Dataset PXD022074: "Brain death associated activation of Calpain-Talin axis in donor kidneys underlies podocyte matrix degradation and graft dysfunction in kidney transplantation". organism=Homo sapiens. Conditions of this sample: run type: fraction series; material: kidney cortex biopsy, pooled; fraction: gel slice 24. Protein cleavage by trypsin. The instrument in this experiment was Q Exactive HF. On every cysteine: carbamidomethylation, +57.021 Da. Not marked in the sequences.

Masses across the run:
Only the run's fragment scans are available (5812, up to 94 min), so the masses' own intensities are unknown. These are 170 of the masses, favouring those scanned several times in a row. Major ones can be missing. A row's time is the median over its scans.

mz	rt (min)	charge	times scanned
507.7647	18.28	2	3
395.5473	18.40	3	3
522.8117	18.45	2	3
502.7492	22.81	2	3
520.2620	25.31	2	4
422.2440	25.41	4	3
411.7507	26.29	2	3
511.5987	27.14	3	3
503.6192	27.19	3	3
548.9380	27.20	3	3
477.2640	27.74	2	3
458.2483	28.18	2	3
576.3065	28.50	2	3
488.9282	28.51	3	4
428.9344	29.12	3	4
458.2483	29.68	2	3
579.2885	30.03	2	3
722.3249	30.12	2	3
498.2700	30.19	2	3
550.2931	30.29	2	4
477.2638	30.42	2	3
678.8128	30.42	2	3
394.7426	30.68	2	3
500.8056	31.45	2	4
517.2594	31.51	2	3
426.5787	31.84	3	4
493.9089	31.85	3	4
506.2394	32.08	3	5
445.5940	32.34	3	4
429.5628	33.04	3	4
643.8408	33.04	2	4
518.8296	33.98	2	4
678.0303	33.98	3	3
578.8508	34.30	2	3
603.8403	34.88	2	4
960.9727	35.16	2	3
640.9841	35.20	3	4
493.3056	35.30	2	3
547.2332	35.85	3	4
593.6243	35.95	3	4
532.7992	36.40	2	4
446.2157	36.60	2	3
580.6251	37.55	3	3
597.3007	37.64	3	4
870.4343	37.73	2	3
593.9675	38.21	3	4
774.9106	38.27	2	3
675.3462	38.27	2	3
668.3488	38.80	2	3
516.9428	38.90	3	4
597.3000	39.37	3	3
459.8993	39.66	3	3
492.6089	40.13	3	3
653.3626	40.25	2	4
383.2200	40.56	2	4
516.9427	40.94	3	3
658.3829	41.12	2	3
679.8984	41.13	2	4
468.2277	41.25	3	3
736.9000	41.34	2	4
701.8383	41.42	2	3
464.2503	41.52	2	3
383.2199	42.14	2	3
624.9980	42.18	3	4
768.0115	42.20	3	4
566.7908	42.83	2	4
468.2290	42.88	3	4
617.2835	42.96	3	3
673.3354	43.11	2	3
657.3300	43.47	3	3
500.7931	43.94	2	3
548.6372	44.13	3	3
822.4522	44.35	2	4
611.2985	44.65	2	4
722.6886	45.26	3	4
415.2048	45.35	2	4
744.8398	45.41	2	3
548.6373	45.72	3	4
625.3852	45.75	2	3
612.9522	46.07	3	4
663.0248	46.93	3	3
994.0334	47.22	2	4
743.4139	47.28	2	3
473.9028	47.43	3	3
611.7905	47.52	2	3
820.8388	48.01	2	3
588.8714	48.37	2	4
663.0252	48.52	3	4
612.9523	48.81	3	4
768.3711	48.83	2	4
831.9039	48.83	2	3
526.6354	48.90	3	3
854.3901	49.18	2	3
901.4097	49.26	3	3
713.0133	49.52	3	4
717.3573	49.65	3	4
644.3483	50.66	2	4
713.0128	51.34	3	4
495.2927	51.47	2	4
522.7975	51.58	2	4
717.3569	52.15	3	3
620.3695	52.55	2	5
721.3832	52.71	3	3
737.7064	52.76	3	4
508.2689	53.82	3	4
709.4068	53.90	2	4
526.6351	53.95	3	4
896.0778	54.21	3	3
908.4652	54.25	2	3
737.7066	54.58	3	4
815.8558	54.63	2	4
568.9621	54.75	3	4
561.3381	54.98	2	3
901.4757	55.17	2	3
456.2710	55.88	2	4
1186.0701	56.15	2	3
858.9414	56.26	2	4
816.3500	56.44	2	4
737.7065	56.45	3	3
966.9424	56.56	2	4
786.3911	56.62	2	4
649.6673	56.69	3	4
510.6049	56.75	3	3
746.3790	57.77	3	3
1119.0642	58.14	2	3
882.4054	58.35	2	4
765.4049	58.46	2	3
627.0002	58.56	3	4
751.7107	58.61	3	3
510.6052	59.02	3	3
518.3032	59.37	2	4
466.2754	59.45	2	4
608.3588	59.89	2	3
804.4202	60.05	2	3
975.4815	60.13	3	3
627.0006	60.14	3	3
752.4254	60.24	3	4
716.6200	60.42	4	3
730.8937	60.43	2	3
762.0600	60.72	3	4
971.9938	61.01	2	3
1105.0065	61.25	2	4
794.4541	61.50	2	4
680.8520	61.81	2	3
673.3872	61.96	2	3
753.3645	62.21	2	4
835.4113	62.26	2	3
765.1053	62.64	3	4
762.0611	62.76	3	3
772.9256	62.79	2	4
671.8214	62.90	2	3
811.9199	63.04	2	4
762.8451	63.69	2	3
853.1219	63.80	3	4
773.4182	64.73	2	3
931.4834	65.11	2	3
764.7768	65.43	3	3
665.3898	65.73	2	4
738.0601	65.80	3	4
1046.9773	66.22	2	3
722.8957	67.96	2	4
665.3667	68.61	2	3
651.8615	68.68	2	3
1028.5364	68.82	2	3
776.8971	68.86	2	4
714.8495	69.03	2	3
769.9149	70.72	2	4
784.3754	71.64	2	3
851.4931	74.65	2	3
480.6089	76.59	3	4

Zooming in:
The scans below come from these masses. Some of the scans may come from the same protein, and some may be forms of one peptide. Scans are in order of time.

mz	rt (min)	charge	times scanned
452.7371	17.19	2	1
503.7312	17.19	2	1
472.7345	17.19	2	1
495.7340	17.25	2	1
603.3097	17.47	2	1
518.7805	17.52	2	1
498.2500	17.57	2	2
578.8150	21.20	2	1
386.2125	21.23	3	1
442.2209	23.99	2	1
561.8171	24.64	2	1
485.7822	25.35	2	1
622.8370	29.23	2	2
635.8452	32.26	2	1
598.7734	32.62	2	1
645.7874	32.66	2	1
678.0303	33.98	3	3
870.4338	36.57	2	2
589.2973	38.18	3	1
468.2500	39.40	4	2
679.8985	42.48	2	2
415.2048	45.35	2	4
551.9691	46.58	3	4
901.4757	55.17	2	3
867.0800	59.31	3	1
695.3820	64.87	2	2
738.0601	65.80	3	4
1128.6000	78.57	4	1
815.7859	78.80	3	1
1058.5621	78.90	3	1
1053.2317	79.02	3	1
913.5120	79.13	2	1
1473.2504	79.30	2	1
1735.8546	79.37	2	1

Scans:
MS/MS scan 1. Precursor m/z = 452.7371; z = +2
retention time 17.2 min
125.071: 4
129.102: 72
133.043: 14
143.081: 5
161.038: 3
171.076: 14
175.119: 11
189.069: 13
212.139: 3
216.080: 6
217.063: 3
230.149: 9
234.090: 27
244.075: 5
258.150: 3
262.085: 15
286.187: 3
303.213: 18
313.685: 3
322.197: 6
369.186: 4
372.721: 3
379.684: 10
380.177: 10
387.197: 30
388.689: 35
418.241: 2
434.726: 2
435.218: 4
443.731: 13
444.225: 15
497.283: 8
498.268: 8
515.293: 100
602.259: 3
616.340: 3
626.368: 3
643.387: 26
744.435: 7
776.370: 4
Candidate: CTKPDRK
Assignment confidence: 99%
Protein: Protein transport protein Sec61 subunit gamma (SEC61G, P60059)
What each peak is: 515.293 is y4; 129.102 is y1-H2O; 234.090 is a2; 643.387 is y5; 303.213 is y2; 444.225 is precursor-NH3^2; 262.085 is b2; 133.043 is a1; 443.731 is precursor-H2O^2; 379.684 is b6^2; 230.149 is internal TK; 497.283 is y4-H2O; 498.268 is y4-NH3; 744.435 is y6; 322.197 is y5^2; 244.075 is b2-H2O; 369.186 is internal PDR; 212.139 is internal TK-H2O; 286.187 is y2-NH3; 602.259 is b5; 313.685 is y5-NH3^2; 258.150 is y4^2; 372.721 is y6^2; 418.241 is y3

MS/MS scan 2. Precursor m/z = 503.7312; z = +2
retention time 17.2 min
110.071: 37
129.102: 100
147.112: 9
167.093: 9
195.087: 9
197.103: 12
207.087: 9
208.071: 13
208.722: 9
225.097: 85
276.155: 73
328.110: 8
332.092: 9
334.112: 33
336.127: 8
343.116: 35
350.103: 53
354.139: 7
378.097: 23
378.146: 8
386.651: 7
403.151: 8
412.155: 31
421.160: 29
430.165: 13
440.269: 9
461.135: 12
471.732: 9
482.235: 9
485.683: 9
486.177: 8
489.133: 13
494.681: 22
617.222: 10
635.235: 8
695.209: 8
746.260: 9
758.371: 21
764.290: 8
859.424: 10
Candidate: M(+15.99)TSACHRK
Assignment confidence: 90%
Protein: Mitochondrial import inner membrane translocase subunit Tim10 (TIMM10, P62072)
What each peak is: 129.102 is y1-H2O; 110.071 is imm. H; 758.371 is y6; 859.424 is y7; 471.732 is precursor-CH4SO^2; 147.112 is y1; 440.269 is y3; 336.127 is b3

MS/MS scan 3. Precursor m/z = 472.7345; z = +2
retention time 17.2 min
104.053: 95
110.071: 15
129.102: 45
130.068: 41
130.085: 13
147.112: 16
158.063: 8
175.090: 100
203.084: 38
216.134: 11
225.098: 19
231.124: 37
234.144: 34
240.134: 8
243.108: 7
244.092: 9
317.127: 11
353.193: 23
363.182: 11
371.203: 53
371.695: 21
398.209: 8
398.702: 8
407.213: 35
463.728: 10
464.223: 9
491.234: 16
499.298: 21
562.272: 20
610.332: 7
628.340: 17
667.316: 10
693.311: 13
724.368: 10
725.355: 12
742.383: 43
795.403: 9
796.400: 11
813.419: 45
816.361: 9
Candidate: MANEKHSK
Assignment confidence: 99%
Protein: Stress-associated endoplasmic reticulum protein 1 (SERP1, Q9Y6X1) (or a close relative)
What each peak is: 175.090 is a2; 104.053 is imm. M; 371.203 is y3; 813.419 is y7; 129.102 is y1-H2O; 742.383 is y6; 203.084 is b2; 407.213 is y7^2; 234.144 is y2; 353.193 is y3-H2O; 499.298 is y4; 371.695 is y6^2; 225.098 is internal HS; 628.340 is y5; 147.112 is y1; 110.071 is imm. H; 693.311 is b6-H2O; 130.085 is y1-NH3; 725.355 is y6-NH3; 796.400 is y7-NH3; 216.134 is y2-H2O; 317.127 is b3; 363.182 is y6-NH3^2; 463.728 is precursor-H2O^2; 724.368 is y6-H2O; 795.403 is y7-H2O; 244.092 is internal NE; 464.223 is precursor-NH3^2; 398.702 is y7-NH3^2; 398.209 is y7-H2O^2; 610.332 is y5-H2O

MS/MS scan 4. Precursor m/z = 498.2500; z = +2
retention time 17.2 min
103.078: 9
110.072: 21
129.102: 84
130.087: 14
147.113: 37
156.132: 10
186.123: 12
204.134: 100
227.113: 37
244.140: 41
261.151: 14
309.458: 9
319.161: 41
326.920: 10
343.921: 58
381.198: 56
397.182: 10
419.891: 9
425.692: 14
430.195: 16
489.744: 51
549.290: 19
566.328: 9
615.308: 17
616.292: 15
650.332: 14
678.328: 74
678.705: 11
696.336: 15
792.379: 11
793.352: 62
Candidate: SRHPAENGK
Assignment confidence: 90%
Protein: Beta-2-microglobulin (B2M, P61769)
What each peak is: 204.134 is y2; 129.102 is y1-H2O; 678.328 is b6; 381.198 is b3; 489.744 is precursor-NH3^2; 244.140 is b2; 227.113 is b2-NH3; 147.113 is y1; 110.072 is imm. H; 549.290 is b5; 615.308 is y6; 430.195 is y4-NH3; 130.087 is y1-NH3; 650.332 is a6; 186.123 is y2-H2O; 792.379 is b7

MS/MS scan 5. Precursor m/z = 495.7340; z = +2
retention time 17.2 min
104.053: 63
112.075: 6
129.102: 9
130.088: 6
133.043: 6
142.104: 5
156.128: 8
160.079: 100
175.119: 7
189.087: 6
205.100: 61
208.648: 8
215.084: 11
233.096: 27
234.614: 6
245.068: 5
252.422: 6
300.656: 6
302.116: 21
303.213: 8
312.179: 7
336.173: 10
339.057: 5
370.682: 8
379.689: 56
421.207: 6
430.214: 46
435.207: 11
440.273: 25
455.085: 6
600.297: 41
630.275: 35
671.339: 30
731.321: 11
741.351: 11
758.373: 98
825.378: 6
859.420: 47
Relative to scan 2, the neutral mass is about 15.99 Da lighter. Shared peaks include scan 2's y3, y6 and y7.
Candidate: MTSACHRK
Assignment confidence: 99%
Protein: Mitochondrial import inner membrane translocase subunit Tim10 (TIMM10, P62072)
What each peak is: 758.373 is y6; 104.053 is imm. M; 205.100 is a2; 379.689 is y6^2; 859.420 is y7; 430.214 is y7^2; 600.297 is y4; 671.339 is y5; 233.096 is b2; 440.273 is y3; 302.116 is b3-H2O; 741.351 is y6-NH3; 215.084 is b2-H2O; 336.173 is y5^2; 129.102 is y1-H2O; 303.213 is y2; 370.682 is y6-H2O^2; 189.087 is internal TS; 130.088 is y1-NH3; 300.656 is y4^2; 133.043 is imm. C(cam); 421.207 is y7-H2O^2

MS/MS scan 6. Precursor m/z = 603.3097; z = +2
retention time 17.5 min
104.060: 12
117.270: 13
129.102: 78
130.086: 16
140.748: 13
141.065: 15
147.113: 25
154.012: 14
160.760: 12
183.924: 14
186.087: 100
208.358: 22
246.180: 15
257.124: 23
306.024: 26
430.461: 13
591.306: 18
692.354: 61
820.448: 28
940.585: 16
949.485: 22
Candidate: ANAEKTSGSNVK
Assignment confidence: 99%
Protein: ATP synthase F(1) complex subunit epsilon, mitochondrial (ATP5F1E, P56381)
What each peak is: 186.087 is b2; 129.102 is y1-H2O; 692.354 is y7; 820.448 is y8; 147.113 is y1; 257.124 is b3; 949.485 is y9; 591.306 is y6; 130.086 is y1-NH3; 246.180 is y2

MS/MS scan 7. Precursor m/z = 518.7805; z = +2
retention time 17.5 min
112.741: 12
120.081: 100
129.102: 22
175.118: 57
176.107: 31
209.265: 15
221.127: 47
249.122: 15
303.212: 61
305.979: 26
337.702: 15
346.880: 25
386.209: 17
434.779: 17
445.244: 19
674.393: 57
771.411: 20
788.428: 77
Candidate: FTNGGKEKR
Assignment confidence: 99%
Protein: NADH dehydrogenase [ubiquinone] 1 alpha subcomplex subunit 1 (NDUFA1, O15239)
What each peak is: 120.081 is imm. F; 788.428 is y7; 303.212 is y2; 175.118 is y1; 674.393 is y6; 221.127 is a2; 771.411 is y7-NH3; 445.244 is y8^2; 386.209 is y7-NH3^2; 337.702 is y6^2; 249.122 is b2

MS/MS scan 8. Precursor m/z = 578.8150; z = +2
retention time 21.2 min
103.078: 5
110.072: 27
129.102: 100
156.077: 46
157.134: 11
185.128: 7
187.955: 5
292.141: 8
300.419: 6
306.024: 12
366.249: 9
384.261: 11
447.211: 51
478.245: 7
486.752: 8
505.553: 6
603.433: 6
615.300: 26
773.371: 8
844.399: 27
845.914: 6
Candidate: ALKASAPAPGHH
Assignment confidence: 99%
Protein: ATP synthase F(0) complex subunit j, mitochondrial (ATP5MJ, P56378)
What each peak is: 447.211 is y4; 156.077 is y1; 844.399 is y9; 110.072 is imm. H; 615.300 is y6; 384.261 is b4; 157.134 is a2; 366.249 is b4-H2O; 486.752 is y10^2; 773.371 is y8; 292.141 is internal PGH; 185.128 is b2; 478.245 is y10-NH3^2

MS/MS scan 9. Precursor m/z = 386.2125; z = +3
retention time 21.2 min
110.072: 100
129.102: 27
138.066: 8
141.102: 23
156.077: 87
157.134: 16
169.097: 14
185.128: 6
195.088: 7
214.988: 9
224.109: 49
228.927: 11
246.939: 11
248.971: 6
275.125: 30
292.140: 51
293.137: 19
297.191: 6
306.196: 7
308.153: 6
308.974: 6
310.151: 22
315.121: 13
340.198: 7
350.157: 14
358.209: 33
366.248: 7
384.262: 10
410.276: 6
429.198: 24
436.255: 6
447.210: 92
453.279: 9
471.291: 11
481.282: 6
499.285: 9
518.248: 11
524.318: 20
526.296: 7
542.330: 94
The same neutral mass as scan 8, at another charge and at about the same time. The peaks in common include that scan's b2, b4, y1 and y4.
Candidate: ALKASAPAPGHH
Assignment confidence: 99%
Protein: ATP synthase F(0) complex subunit j, mitochondrial (ATP5MJ, P56378)
What each peak is: 110.072 is imm. H; 542.330 is b6; 447.210 is y4; 156.077 is y1; 292.140 is internal PGH; 224.109 is y4^2; 358.209 is internal KASA; 275.125 is y2-H2O; 429.198 is y4-H2O; 141.102 is internal AP-CO; 524.318 is b6-H2O; 293.137 is y2; 157.134 is a2; 169.097 is internal AP; 350.157 is y3; 471.291 is b5; 518.248 is y5; 384.262 is b4; 453.279 is b5-H2O; 138.066 is y1-H2O; 195.088 is internal GH; 366.248 is b4-H2O; 185.128 is b2; 308.153 is y6^2

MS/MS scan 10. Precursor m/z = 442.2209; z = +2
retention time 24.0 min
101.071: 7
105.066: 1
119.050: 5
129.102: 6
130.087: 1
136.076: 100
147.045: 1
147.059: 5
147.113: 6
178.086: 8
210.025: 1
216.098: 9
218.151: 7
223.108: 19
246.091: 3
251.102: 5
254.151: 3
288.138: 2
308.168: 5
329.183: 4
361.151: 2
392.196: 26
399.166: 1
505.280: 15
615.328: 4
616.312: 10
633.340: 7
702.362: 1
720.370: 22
Candidate: YSQQMVK
Assignment confidence: 98%
Protein: Transformation/transcription domain-associated protein (TRRAP, Q9Y4A5)
What each peak is: 136.076 is imm. Y; 720.370 is y6; 223.108 is a2; 505.280 is y4; 616.312 is y5-NH3; 216.098 is internal SQ; 633.340 is y5; 101.071 is imm. Q; 129.102 is y1-H2O; 147.113 is y1; 251.102 is b2; 361.151 is b3-H2O; 130.087 is y1-NH3; 702.362 is y6-H2O

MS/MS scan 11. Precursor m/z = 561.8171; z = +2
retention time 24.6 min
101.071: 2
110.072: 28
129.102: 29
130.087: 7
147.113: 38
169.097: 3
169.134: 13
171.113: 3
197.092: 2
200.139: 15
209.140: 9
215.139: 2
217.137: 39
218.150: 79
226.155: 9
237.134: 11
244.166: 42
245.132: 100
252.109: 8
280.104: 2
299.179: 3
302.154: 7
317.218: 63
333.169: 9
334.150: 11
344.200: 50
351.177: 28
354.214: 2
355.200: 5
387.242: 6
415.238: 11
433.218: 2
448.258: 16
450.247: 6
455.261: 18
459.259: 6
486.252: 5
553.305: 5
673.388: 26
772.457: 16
Candidate: VNHVTLSQPK
Assignment confidence: 99%
Protein: Beta-2-microglobulin (B2M, P61769)
What each peak is: 244.166 is y2; 147.113 is y1; 129.102 is y1-H2O; 351.177 is b3; 110.072 is imm. H; 673.388 is y6; 455.261 is y8^2; 772.457 is y7; 334.150 is b3-NH3; 333.169 is b3-H2O; 226.155 is y2-H2O; 130.087 is y1-NH3; 450.247 is b4; 459.259 is y4; 553.305 is precursor-NH3^2; 355.200 is y3-NH3; 101.071 is imm. Q; 433.218 is b4-NH3; 354.214 is y3-H2O; 197.092 is b2-NH3

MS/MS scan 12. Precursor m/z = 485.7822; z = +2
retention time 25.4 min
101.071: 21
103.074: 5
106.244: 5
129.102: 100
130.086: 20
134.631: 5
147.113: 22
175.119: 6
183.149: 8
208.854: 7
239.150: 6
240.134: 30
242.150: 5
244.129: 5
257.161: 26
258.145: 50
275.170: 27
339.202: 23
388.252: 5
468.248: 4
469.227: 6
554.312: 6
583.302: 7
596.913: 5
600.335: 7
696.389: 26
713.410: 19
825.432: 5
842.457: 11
Candidate: KDPEIIQK
Assignment confidence: 99%
Protein: Usherin (USH2A, O75445)
What each peak is: 129.102 is y1-H2O; 258.145 is y2-NH3; 275.170 is y2; 696.389 is b6; 257.161 is y2-H2O; 147.113 is y1; 101.071 is imm. Q; 130.086 is y1-NH3; 842.457 is y7; 583.302 is b5; 388.252 is y3; 825.432 is y7-NH3; 244.129 is b2

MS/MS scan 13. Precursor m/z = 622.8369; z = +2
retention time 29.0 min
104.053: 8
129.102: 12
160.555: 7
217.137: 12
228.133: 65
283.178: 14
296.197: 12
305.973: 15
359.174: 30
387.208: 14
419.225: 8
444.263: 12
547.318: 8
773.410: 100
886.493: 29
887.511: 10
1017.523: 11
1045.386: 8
Candidate: GGIMLPEKSQGK
Assignment confidence: 90%
Protein: 10 kDa heat shock protein, mitochondrial (HSPE1, P61604)
What each peak is: 773.410 is y7; 228.133 is b3; 359.174 is b4; 886.493 is y8; 387.208 is y7^2; 129.102 is y1-H2O; 1017.523 is y9; 547.318 is y5; 419.225 is y4; 104.053 is imm. M

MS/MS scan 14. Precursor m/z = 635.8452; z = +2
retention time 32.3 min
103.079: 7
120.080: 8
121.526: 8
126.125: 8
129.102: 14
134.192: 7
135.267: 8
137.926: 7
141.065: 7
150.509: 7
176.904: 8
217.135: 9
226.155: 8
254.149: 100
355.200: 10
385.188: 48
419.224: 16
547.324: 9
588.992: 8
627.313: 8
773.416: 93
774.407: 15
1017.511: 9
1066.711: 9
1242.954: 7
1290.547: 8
Compared with scan 13, this peptide measures about 26.02 Da heavier. The peaks in common include that scan's y4, y5 and y7. Moved by the same mass: that scan's b3 to 254.149, b4 to 385.188.
Candidate: (+26.02)-GGIMLPEKSQGK
Assignment confidence: 85%
Protein: 10 kDa heat shock protein, mitochondrial (HSPE1, P61604)
What each peak is: 254.149 is b3; 773.416 is y7; 385.188 is b4; 419.224 is y4; 129.102 is y1-H2O; 547.324 is y5; 226.155 is a3; 141.065 is b2

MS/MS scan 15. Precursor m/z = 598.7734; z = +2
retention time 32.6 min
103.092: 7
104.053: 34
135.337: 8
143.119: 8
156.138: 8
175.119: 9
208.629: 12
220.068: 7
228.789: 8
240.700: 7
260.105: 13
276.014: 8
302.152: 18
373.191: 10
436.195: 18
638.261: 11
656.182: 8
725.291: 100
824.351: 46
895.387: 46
Candidate: LGMAVSSDTCR
Assignment confidence: 99%
Protein: COMM domain-containing protein 6 (COMMD6, Q7Z4G1)
What each peak is: 725.291 is y6; 824.351 is y7; 895.387 is y8; 104.053 is imm. M; 436.195 is y3; 302.152 is b3; 260.105 is internal GMA; 638.261 is y5; 373.191 is b4; 175.119 is y1; 143.119 is a2

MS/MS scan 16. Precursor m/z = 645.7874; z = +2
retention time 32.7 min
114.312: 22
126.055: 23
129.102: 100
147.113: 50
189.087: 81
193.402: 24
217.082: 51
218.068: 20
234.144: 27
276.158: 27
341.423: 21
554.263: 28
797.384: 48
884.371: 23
Candidate: SENYDKFMEK
Assignment confidence: 99%
Protein: Fatty acid-binding protein, intestinal (FABP2, P12104)
What each peak is: 129.102 is y1-H2O; 189.087 is a2; 217.082 is b2; 147.113 is y1; 797.384 is y6; 554.263 is y4; 276.158 is y2; 884.371 is b7

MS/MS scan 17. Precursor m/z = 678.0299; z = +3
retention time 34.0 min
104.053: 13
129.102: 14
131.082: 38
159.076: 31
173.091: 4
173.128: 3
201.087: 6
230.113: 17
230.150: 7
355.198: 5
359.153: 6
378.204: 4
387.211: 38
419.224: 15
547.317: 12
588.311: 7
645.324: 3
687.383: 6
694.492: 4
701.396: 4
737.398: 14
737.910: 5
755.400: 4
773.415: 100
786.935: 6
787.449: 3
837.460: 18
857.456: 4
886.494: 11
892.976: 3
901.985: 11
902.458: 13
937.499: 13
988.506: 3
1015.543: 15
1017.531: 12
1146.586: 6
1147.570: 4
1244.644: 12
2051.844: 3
Relative to scan 13, the neutral mass is about 787.41 Da heavier. Recurring here: that scan's y4, y5, y7, y7^2, y8 and y9. Moved by the same mass: scan 13's b3 to 1015.543 (b11 here), b4 to 1146.586 (b12 here).
Candidate: SAAETVTKGGIMLPEKSQGK
Assignment confidence: 99%
Protein: 10 kDa heat shock protein, mitochondrial (HSPE1, P61604)
What each peak is: 773.415 is y7; 131.082 is a2; 387.211 is y7^2; 159.076 is b2; 837.460 is y16^2; 230.113 is b3; 1015.543 is b11; 419.224 is y4; 129.102 is y1-H2O; 737.398 is y14^2; 902.458 is b10; 937.499 is y18^2; 104.053 is imm. M; 1244.644 is y12; 1017.531 is y9; 547.317 is y5; 886.494 is y8; 901.985 is y17^2; 230.150 is internal TK; 201.087 is internal AE; 1146.586 is b12; 359.153 is b4; 786.935 is y15^2; 355.198 is internal PEK; 755.400 is y7-H2O; 378.204 is y7-H2O^2; 173.091 is internal AE-CO; 892.976 is y17-H2O^2

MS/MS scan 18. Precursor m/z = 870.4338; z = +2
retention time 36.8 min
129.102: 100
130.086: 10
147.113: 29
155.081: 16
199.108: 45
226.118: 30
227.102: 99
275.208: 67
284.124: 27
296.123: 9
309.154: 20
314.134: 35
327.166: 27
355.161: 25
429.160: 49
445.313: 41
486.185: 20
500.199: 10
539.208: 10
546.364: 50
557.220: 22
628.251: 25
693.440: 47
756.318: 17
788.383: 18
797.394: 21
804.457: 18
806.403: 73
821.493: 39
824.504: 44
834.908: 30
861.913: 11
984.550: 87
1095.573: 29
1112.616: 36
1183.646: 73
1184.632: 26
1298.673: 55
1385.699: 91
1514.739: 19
Candidate: AGPESDAQYQFTGIKK
Assignment confidence: 99%
Protein: ATP synthase F(0) complex subunit k, mitochondrial (ATP5MK, Q96IX5)
What each peak is: 129.102 is y1-H2O; 227.102 is internal PE; 1385.699 is y12; 984.550 is y8; 1183.646 is y10; 806.403 is y14^2; 275.208 is y2; 1298.673 is y11; 546.364 is y5; 429.160 is internal PESD; 693.440 is y6; 199.108 is internal PE-CO; 445.313 is y4; 821.493 is y7; 1112.616 is y9; 314.134 is internal PES; 834.908 is y15^2; 226.118 is b3; 147.113 is y1; 1095.573 is y9-NH3; 284.124 is internal GPE; 327.166 is a4; 355.161 is b4; 628.251 is b7; 557.220 is b6; 797.394 is b15^2; 1514.739 is y13; 804.457 is y7-NH3; 788.383 is b15-H2O^2; 756.318 is b8; 155.081 is internal GP; 861.913 is precursor-NH3^2; 130.086 is y1-NH3; 500.199 is internal PESDA; 539.208 is b6-H2O; 296.123 is internal PES-H2O

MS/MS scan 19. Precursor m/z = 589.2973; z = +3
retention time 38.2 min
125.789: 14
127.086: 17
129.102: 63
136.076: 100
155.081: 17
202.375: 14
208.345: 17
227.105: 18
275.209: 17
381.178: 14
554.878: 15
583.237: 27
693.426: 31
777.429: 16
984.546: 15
Candidate: (+26.02)-AGPESDAQYQFTGIKK
Assignment confidence: 40%
Protein: ATP synthase F(0) complex subunit k, mitochondrial (ATP5MK, Q96IX5), if the peptide is right
What each peak is: 136.076 is imm. Y; 129.102 is y1-H2O; 693.426 is y6; 583.237 is b6; 127.086 is a2; 275.209 is y2; 155.081 is b2; 984.546 is y8; 381.178 is b4

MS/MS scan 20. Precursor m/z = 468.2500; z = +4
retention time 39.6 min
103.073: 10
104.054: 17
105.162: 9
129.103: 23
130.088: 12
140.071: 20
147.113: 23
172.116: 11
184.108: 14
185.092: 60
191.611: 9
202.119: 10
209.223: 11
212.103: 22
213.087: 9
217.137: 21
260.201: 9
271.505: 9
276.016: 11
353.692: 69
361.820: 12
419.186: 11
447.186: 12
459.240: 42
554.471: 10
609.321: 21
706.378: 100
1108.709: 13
Candidate: unassigned

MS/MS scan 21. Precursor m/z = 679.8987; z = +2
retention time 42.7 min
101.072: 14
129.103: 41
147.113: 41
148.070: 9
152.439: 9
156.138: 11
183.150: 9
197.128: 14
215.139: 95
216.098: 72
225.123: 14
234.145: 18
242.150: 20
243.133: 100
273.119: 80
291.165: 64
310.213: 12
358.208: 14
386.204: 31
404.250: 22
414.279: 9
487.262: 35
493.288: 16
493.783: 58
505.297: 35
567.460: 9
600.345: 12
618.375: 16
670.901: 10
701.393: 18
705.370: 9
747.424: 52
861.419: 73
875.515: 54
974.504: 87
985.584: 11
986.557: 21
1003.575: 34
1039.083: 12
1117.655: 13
Candidate: ELIQKELTIGSK
Assignment confidence: 99%
Protein: Protein S100-A6 (S100A6, P06703)
What each peak is: 243.133 is b2; 215.139 is a2; 291.165 is y3; 493.783 is y9-NH3^2; 875.515 is y8; 747.424 is y7; 147.113 is y1; 129.103 is y1-H2O; 505.297 is y5; 1003.575 is y9; 404.250 is y4; 986.557 is y9-NH3; 242.150 is internal IQ; 234.145 is y2; 493.288 is y9-H2O^2; 618.375 is y6; 101.072 is imm. Q; 225.123 is b2-H2O
Likely co-fragmented peptide: NTGIICTIGPASR, 2+, precursor 680.36. Ions: 216.098 is b2; 273.119 is b3; 386.204 is b4; 487.262 is y5; 600.345 is y6; 701.393 is y7; 861.419 is y8; 974.504 is y9

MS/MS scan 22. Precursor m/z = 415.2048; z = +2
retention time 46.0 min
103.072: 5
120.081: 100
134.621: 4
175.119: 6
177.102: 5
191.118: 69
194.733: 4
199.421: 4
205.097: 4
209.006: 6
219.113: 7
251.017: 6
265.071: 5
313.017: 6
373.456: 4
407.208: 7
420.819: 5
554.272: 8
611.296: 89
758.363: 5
Candidate: AFGFMTR
Assignment confidence: 99%
Protein: Pterin-4-alpha-carbinolamine dehydratase (PCBD1, P61457)
What each peak is: 120.081 is imm. F; 611.296 is y5; 191.118 is a2; 554.272 is y4; 407.208 is y3; 219.113 is b2; 175.119 is y1; 177.102 is internal FG-CO; 758.363 is y6; 205.097 is internal FG

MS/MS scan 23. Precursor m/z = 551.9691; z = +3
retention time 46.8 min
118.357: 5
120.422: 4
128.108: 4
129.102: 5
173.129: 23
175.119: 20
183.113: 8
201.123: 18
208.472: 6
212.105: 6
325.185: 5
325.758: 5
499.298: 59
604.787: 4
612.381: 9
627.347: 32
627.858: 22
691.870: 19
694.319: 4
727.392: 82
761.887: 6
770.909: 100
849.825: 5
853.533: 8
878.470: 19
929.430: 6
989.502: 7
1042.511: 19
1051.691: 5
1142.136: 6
Candidate: LSAEERDQLLPNLR
Assignment confidence: 99%
Protein: Pterin-4-alpha-carbinolamine dehydratase (PCBD1, P61457)
What each peak is: 770.909 is y13^2; 727.392 is y12^2; 499.298 is y4; 627.347 is y10^2; 173.129 is a2; 175.119 is y1; 691.870 is y11^2; 1042.511 is b9; 201.123 is b2; 612.381 is y5; 183.113 is b2-H2O; 853.533 is y7; 761.887 is y13-H2O^2; 929.430 is b8; 212.105 is internal PN; 325.185 is internal LPN

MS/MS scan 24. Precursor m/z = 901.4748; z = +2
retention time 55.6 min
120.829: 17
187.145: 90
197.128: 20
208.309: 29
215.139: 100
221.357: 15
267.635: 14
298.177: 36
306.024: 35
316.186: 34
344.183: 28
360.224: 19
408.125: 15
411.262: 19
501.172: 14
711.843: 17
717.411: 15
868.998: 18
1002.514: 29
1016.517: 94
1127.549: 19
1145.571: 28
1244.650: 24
Candidate: TITLEVEPSDTIE(+14.02)NVK
Assignment confidence: 35%
Protein: Ubiquitin-ribosomal protein eS31 fusion protein (RPS27A, P62979) (or a close relative), if the peptide is right
What each peak is: 215.139 is b2; 1016.517 is y9; 187.145 is a2; 298.177 is b3-H2O; 316.186 is b3; 344.183 is internal TLE; 1145.571 is y10; 1244.650 is y11; 197.128 is b2-H2O; 360.224 is y3; 411.262 is b4-H2O; 1127.549 is y10-H2O; 717.411 is y6

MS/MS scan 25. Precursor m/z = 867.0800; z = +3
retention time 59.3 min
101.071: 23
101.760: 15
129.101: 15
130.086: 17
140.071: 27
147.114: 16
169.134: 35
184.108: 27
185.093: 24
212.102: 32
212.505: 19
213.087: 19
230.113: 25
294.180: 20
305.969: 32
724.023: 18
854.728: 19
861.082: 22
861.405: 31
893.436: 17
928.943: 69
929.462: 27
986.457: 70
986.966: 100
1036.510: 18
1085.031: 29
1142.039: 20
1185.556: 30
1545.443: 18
Candidate: QTSGGPVDASSEYQQ(+0.98)ELERELFK
Assignment confidence: 40%
Not ruled out: QTSGGPVDASSEYQ(+0.98)QELERELFK 35%
Protein: ATP synthase peripheral stalk subunit F6, mitochondrial (ATP5PF, P18859), if the peptide is right
What each peak is for the first candidate: 986.966 is y16^2; 212.102 is b2-H2O; 861.405 is precursor-NH3^3; 1185.556 is y21^2; 1085.031 is y18^2; 929.462 is y15^2; 230.113 is b2; 101.071 is a1; 861.082 is precursor-H2O^3; 1142.039 is y20^2; 294.180 is y2; 213.087 is b2-NH3; 1036.510 is y17^2; 130.086 is y1-NH3; 147.114 is y1; 129.101 is y1-H2O

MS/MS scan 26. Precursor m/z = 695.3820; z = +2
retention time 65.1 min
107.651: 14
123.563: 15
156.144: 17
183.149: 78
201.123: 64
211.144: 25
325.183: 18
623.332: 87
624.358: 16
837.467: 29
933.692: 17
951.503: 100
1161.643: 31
Candidate: EVPLNTIIFMGR
Assignment confidence: 90%
Protein: Antithrombin-III (SERPINC1, P01008)
What each peak is: 951.503 is y8; 623.332 is y5; 183.149 is internal PL-CO; 201.123 is a2; 1161.643 is y10; 837.467 is y7; 211.144 is internal PL

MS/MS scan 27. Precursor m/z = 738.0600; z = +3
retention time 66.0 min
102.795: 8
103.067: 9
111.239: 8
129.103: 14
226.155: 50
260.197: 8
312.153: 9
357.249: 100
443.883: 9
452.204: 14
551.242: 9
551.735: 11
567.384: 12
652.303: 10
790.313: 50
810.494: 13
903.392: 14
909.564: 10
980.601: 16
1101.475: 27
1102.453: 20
Candidate: RGTDECAIESIAVAATPIPKL
Assignment confidence: 90%
Protein: Dipeptidyl peptidase 1 (CTSC, P53634)
What each peak is: 357.249 is y3; 226.155 is internal PK; 790.313 is b7; 1101.475 is b10-H2O; 1102.453 is b10-NH3; 980.601 is y10; 903.392 is b8; 452.204 is b8^2; 810.494 is y8; 567.384 is y5; 551.735 is b10-NH3^2; 652.303 is b12^2; 909.564 is y9; 551.242 is b10-H2O^2; 260.197 is y2

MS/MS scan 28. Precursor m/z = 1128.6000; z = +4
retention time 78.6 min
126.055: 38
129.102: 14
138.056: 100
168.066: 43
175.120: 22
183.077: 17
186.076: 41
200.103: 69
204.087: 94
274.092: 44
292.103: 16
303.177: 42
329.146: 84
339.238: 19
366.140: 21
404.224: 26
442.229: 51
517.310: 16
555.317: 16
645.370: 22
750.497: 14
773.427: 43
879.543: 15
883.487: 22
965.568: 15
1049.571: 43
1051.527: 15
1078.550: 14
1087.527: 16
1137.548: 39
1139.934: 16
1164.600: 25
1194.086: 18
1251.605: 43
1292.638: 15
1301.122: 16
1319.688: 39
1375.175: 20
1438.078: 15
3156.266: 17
Candidate: AQEILSQLPIKQGLLEFVDITATNHTNEIQDYLQQLTGAR picked at isotope +2
Assignment confidence: 90%
Protein: Glutaredoxin-1 (GLRX, P35754)
What each peak is: 329.146 is b3; 200.103 is b2; 442.229 is b4; 1049.571 is y9; 773.427 is y7; 1251.605 is y22^2; 303.177 is y3; 1137.548 is y20^2; 404.224 is y4; 1164.600 is y10; 175.120 is y1; 645.370 is y6; 883.487 is b8; 339.238 is internal PIK; 1194.086 is y21^2; 183.077 is b2-NH3; 517.310 is y5; 555.317 is b5; 1051.527 is y18^2; 1292.638 is y11

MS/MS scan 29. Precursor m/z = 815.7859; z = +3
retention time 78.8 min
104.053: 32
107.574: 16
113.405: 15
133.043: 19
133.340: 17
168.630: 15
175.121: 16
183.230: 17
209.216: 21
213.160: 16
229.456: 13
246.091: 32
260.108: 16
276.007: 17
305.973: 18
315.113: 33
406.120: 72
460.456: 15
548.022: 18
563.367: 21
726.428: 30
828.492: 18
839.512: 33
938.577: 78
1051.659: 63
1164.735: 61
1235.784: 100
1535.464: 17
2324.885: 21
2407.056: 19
Candidate: MNCVLATYGSIALIVLYFKLR
Assignment confidence: 99%
Protein: ATP synthase F(0) complex subunit k, mitochondrial (ATP5MK, Q96IX5)
What each peak is: 1235.784 is y10; 938.577 is y7; 406.120 is b3; 1051.659 is y8; 1164.735 is y9; 839.512 is y6; 104.053 is imm. M; 246.091 is b2; 726.428 is y5; 563.367 is y4; 133.043 is imm. C(cam); 828.492 is y14^2; 175.121 is y1; 260.108 is internal CV; 213.160 is internal VL

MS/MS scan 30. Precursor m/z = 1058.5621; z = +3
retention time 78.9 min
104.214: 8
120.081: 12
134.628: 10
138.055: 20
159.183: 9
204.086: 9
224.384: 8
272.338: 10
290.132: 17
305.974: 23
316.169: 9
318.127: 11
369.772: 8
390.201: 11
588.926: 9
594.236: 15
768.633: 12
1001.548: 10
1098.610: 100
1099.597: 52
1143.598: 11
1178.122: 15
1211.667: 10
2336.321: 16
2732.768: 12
Candidate: MWFEILPGLSVM(+15.99)GVCLLIPGLATAYIHR
Assignment confidence: 60%
Protein: NADH dehydrogenase [ubiquinone] 1 alpha subcomplex subunit 1 (NDUFA1, O15239), if the peptide is right
What each peak is: 1098.610 is y10; 290.132 is a2; 594.236 is b4; 120.081 is imm. F; 390.201 is internal FEI; 318.127 is b2; 1001.548 is y9; 1211.667 is y11

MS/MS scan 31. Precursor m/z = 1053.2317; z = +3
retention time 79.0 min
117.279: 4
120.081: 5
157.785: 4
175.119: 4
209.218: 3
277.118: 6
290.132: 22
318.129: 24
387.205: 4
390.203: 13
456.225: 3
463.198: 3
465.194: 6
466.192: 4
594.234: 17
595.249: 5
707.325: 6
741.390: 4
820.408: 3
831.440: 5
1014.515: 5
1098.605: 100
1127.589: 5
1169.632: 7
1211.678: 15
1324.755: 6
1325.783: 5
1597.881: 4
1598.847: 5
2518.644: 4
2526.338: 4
Candidate: MWFEILPGLSVMGVCLLIPGLATAYIHR
Assignment confidence: 90%
Protein: NADH dehydrogenase [ubiquinone] 1 alpha subcomplex subunit 1 (NDUFA1, O15239)
What each peak is: 1098.605 is y10; 318.129 is b2; 290.132 is a2; 594.234 is b4; 1211.678 is y11; 390.203 is internal FEI; 1169.632 is y22^2; 707.325 is b5; 1324.755 is y12; 277.118 is internal FE; 465.194 is b3; 831.440 is y7; 120.081 is imm. F; 175.119 is y1; 1597.881 is y14; 387.205 is internal CLL; 820.408 is b6; 463.198 is internal WFE

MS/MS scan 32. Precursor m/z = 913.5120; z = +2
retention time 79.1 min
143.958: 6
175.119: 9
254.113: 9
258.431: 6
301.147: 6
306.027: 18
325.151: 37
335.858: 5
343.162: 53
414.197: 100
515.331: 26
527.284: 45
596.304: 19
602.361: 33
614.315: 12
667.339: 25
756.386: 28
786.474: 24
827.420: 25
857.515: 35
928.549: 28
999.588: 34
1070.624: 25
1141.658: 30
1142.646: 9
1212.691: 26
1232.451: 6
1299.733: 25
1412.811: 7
Candidate: (+42.01)-AASAALSAAAAAAALSGLAVR
Assignment confidence: 99%
Protein: Small integral membrane protein 10-like protein 2A (SMIM10L2A, P0DMW4)
What each peak is: 414.197 is b5; 343.162 is b4; 527.284 is b6; 325.151 is b4-H2O; 857.515 is y9; 999.588 is y11; 602.361 is y6; 1141.658 is y13; 756.386 is b9; 928.549 is y10; 515.331 is y5; 1212.691 is y14; 667.339 is b8-H2O; 1299.733 is y15; 1070.624 is y12; 827.420 is b10; 786.474 is y8; 596.304 is b7-H2O; 614.315 is b7; 254.113 is b3-H2O; 175.119 is y1; 1412.811 is y16; 301.147 is internal ASAA

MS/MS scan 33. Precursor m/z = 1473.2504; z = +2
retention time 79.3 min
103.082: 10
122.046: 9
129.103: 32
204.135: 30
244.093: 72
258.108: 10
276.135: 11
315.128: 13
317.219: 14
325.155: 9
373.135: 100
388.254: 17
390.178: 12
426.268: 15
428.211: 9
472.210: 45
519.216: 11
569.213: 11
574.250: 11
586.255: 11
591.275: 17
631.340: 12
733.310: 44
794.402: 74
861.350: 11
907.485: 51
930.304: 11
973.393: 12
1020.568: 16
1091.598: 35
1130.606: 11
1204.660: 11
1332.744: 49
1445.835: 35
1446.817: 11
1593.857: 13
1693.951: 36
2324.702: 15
Candidate: DQEVNFQEYVTFLGALALIYNEALKG
Assignment confidence: 99%
Protein: Protein S100-A6 (S100A6, P06703)
What each peak is: 373.135 is b3; 794.402 is y7; 244.093 is b2; 907.485 is y8; 1332.744 is y13; 472.210 is b4; 733.310 is b6; 1693.951 is y16; 1091.598 is y10; 1445.835 is y14; 204.135 is y2; 388.254 is y4; 1020.568 is y9; 317.219 is y3; 315.128 is internal NEA; 973.393 is b8-NH3; 631.340 is y6; 390.178 is internal NFQ; 276.135 is internal FQ; 569.213 is b5-NH3; 586.255 is b5; 519.216 is internal NFQE; 258.108 is internal QE; 428.211 is internal NEAL

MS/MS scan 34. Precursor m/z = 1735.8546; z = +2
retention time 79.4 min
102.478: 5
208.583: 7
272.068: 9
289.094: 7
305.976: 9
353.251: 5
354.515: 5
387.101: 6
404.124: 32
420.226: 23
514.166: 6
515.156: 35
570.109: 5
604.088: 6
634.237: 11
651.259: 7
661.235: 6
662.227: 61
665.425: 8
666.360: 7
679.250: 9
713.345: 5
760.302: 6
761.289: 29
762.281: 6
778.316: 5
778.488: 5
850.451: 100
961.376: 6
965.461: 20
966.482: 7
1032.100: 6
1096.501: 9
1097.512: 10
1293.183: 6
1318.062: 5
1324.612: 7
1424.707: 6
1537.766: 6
Candidate: QCDQFVAEYEPVLIEILVEVMDPSFVCLK
Assignment confidence: 90%
Protein: Prosaposin (PSAP, P07602)
What each peak is: 850.451 is y7; 662.227 is b5-NH3; 515.156 is b4-NH3; 404.124 is b3; 761.289 is b6-NH3; 420.226 is y3; 965.461 is y8; 1097.512 is y9 13C; 1096.501 is y9; 272.068 is b2-NH3; 679.250 is b5; 666.360 is y5; 289.094 is b2; 1324.612 is y11; 514.166 is b4-H2O; 760.302 is b6-H2O; 387.101 is b3-NH3; 661.235 is b5-H2O; 961.376 is b8-NH3; 778.316 is b6

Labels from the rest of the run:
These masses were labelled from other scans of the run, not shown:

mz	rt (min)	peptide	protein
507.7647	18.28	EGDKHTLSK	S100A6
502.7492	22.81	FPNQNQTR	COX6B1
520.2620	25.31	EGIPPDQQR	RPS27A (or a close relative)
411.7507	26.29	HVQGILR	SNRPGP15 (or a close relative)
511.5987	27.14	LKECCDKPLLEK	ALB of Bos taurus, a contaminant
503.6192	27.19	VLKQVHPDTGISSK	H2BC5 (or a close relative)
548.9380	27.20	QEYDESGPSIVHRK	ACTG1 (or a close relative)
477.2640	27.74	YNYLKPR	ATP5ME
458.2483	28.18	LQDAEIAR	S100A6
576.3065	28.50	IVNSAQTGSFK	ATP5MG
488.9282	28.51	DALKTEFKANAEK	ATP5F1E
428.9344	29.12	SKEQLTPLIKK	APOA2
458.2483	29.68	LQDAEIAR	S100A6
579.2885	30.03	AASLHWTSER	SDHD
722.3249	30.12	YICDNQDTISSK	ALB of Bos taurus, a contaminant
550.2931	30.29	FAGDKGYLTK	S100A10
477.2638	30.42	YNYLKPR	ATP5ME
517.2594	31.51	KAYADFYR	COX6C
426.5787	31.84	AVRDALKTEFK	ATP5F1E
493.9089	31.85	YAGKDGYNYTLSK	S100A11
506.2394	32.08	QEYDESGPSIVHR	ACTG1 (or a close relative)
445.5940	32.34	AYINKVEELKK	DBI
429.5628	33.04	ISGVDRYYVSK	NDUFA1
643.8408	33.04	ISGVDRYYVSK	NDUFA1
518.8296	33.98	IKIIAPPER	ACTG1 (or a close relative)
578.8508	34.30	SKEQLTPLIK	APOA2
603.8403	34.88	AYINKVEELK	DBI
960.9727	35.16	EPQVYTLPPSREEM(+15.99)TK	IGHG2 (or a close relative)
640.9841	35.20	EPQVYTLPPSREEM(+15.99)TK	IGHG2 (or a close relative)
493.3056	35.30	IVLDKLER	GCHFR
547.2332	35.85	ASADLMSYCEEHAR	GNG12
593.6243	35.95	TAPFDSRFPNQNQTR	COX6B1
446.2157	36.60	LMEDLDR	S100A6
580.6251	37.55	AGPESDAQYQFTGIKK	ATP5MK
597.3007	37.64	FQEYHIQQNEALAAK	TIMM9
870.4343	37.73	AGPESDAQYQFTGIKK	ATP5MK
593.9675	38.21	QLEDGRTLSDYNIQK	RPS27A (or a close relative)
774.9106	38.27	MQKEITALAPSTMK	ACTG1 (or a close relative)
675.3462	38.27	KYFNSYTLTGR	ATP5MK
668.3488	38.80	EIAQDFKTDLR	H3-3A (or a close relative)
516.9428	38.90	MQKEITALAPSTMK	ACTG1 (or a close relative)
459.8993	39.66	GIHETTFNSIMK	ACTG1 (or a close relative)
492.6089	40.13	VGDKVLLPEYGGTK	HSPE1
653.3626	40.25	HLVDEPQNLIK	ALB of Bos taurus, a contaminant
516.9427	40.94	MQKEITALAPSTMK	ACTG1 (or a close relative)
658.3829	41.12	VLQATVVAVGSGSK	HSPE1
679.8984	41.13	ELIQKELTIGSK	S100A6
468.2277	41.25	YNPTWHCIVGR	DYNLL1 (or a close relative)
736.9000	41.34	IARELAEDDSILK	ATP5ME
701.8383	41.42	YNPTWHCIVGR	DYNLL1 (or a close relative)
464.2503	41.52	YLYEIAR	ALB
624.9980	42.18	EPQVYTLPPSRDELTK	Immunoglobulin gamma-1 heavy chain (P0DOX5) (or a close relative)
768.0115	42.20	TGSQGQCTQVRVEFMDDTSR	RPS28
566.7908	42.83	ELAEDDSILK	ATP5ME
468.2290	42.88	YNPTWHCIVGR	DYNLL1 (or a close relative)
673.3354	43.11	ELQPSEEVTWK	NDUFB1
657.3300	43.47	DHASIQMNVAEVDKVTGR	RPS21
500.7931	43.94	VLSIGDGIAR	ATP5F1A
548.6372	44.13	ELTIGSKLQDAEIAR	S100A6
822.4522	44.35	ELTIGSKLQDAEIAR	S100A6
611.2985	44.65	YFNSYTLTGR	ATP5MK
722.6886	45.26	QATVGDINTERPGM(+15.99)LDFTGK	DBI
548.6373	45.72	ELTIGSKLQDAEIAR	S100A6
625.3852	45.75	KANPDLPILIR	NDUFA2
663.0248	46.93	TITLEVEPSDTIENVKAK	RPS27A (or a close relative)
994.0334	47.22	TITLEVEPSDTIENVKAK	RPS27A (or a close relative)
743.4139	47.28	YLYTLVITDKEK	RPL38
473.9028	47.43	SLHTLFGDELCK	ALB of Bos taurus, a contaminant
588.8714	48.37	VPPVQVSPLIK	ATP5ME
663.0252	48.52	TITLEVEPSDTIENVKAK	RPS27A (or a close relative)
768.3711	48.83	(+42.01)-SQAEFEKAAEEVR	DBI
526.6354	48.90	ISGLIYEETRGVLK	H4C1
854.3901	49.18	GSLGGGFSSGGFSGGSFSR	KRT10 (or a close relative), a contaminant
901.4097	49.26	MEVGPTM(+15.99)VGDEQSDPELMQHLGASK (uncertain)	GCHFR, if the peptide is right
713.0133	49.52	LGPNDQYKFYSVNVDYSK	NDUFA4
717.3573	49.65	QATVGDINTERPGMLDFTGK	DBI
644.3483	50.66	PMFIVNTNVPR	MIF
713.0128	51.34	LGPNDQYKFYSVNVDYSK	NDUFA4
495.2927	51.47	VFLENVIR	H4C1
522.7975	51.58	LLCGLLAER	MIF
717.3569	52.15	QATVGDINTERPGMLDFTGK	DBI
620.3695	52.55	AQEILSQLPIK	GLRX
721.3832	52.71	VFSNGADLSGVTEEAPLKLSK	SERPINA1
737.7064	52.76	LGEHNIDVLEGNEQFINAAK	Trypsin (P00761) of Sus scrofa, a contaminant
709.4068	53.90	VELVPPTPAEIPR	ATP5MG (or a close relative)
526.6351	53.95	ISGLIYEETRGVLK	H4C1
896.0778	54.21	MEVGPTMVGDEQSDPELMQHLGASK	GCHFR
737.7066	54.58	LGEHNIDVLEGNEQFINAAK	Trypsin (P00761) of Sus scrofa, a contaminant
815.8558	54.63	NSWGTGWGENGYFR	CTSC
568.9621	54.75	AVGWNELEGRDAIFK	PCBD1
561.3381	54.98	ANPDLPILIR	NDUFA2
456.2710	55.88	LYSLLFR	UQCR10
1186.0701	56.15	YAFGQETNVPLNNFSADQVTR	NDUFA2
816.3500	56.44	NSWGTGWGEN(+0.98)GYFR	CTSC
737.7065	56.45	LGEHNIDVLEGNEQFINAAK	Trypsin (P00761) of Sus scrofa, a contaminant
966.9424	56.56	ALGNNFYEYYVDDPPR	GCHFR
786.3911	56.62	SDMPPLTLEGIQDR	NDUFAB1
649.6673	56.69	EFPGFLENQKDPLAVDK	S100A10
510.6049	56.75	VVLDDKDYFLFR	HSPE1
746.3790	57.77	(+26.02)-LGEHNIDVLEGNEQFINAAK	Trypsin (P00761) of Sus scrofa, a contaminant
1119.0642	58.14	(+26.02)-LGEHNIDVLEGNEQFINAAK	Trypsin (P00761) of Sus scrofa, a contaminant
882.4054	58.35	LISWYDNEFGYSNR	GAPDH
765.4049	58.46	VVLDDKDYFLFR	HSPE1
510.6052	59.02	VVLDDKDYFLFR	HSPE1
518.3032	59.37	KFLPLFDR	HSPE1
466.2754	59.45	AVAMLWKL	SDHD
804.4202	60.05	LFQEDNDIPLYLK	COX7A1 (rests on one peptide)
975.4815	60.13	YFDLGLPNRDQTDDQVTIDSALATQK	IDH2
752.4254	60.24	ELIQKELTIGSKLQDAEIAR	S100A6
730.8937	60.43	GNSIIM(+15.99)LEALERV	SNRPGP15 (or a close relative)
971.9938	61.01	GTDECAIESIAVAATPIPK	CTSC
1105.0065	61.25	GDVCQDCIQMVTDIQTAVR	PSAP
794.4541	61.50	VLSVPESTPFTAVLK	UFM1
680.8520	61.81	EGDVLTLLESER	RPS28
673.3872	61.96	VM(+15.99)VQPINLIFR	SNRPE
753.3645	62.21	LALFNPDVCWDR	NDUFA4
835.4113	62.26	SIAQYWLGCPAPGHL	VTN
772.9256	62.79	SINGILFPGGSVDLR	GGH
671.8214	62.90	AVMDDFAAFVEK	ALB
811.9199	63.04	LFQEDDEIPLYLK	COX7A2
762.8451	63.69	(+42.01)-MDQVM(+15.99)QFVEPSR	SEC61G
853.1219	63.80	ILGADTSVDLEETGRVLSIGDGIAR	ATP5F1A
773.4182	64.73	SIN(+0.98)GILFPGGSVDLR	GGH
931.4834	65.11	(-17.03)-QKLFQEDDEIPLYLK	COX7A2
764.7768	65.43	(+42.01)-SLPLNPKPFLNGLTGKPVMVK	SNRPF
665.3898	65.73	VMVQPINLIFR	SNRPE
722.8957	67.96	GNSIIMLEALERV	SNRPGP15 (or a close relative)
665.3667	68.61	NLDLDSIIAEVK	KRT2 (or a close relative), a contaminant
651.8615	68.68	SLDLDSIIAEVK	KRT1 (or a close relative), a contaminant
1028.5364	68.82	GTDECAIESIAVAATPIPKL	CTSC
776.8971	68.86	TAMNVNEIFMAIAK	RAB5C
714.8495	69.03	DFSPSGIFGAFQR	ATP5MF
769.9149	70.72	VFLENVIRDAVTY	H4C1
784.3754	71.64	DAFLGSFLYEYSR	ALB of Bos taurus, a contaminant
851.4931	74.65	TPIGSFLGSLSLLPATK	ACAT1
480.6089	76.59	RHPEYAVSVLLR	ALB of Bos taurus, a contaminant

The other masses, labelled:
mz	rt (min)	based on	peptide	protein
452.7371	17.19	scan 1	CTKPDRK	SEC61G
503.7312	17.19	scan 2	M(+15.99)TSACHRK	TIMM10
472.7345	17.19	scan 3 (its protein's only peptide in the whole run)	MANEKHSK	SERP1 (or a close relative) (rests on one peptide)
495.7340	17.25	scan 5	MTSACHRK	TIMM10
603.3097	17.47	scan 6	ANAEKTSGSNVK	ATP5F1E
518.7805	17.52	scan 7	FTNGGKEKR	NDUFA1
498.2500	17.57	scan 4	SRHPAENGK	B2M
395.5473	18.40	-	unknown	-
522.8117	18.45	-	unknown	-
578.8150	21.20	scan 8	ALKASAPAPGHH	ATP5MJ
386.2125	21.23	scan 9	ALKASAPAPGHH	ATP5MJ
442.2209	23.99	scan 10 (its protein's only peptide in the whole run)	YSQQMVK	TRRAP (rests on one peptide)
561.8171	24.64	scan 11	VNHVTLSQPK	B2M
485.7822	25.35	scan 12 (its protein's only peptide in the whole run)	KDPEIIQK	USH2A (rests on one peptide)
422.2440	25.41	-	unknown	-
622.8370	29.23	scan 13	GGIMLPEKSQGK	HSPE1
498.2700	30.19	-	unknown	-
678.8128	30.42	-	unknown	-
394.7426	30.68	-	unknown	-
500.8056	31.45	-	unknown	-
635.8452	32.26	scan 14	(+26.02)-GGIMLPEKSQGK	HSPE1
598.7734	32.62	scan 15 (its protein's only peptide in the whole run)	LGMAVSSDTCR	COMMD6 (rests on one peptide)
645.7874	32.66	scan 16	SENYDKFMEK	FABP2
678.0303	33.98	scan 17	SAAETVTKGGIMLPEKSQGK	HSPE1
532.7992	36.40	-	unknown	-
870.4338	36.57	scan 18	AGPESDAQYQFTGIKK	ATP5MK
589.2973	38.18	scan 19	(+26.02)-AGPESDAQYQFTGIKK (only a guess)	ATP5MK, if the peptide is right
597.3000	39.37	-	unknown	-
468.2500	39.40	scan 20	unknown	-
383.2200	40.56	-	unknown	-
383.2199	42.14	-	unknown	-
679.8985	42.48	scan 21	ELIQKELTIGSK	S100A6
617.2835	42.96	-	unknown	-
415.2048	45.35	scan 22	AFGFMTR	PCBD1
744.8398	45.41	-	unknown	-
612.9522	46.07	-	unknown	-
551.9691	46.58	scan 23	LSAEERDQLLPNLR	PCBD1
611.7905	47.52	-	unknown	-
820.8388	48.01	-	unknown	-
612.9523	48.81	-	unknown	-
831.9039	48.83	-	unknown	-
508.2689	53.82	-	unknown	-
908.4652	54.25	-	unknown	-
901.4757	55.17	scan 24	TITLEVEPSDTIE(+14.02)NVK (only a guess)	RPS27A (or a close relative), if the peptide is right
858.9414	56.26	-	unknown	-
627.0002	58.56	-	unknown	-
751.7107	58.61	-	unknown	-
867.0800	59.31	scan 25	QTSGGPVDASSEYQQ(+0.98)ELERELFK (only a guess)	ATP5PF, if the peptide is right
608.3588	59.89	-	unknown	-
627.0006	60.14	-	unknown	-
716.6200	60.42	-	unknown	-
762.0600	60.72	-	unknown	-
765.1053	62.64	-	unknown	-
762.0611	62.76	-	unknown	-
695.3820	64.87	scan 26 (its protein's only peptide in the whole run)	EVPLNTIIFMGR	SERPINC1 (rests on one peptide)
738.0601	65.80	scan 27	RGTDECAIESIAVAATPIPKL	CTSC
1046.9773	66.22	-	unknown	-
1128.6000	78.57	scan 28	AQEILSQLPIKQGLLEFVDITATNHTNEIQDYLQQLTGAR picked at isotope +2	GLRX
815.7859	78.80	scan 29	MNCVLATYGSIALIVLYFKLR	ATP5MK
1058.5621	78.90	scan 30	MWFEILPGLSVM(+15.99)GVCLLIPGLATAYIHR (uncertain)	NDUFA1, if the peptide is right
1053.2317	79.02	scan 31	MWFEILPGLSVMGVCLLIPGLATAYIHR	NDUFA1
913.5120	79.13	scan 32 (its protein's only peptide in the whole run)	(+42.01)-AASAALSAAAAAAALSGLAVR	SMIM10L2A (rests on one peptide)
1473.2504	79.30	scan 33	DQEVNFQEYVTFLGALALIYNEALKG	S100A6
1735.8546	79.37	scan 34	QCDQFVAEYEPVLIEILVEVMDPSFVCLK	PSAP

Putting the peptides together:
- Scans 4 and 11: 2 peptides of Beta-2-microglobulin (B2M, P61769). These scans cover residues 31-39 and 102-111 of its 119 residues.
- Scans 7 and 31: 2 peptides of NADH dehydrogenase [ubiquinone] 1 alpha subcomplex subunit 1 (NDUFA1, O15239). These scans cover residues 1-37 of its 70 residues. Scan 30 may belong here too.
- Scans 13, 14 and 17: 2 peptides of 10 kDa heat shock protein, mitochondrial (HSPE1, P61604). These scans cover residues 21-40 of its 102 residues.
- Scans 18 and 29: 2 peptides of ATP synthase F(0) complex subunit k, mitochondrial (ATP5MK, Q96IX5). These scans cover residues 2-17 and 28-48 of its 58 residues. Scan 19 may belong here too.
- Scans 21 and 33: 2 peptides of Protein S100-A6 (S100A6, P06703). These scans cover residues 36-47 and 65-90 of its 90 residues.
- Scans 22 and 23: 2 peptides of Pterin-4-alpha-carbinolamine dehydratase (PCBD1, P61457). These scans cover residues 8-21 and 46-52 of its 104 residues.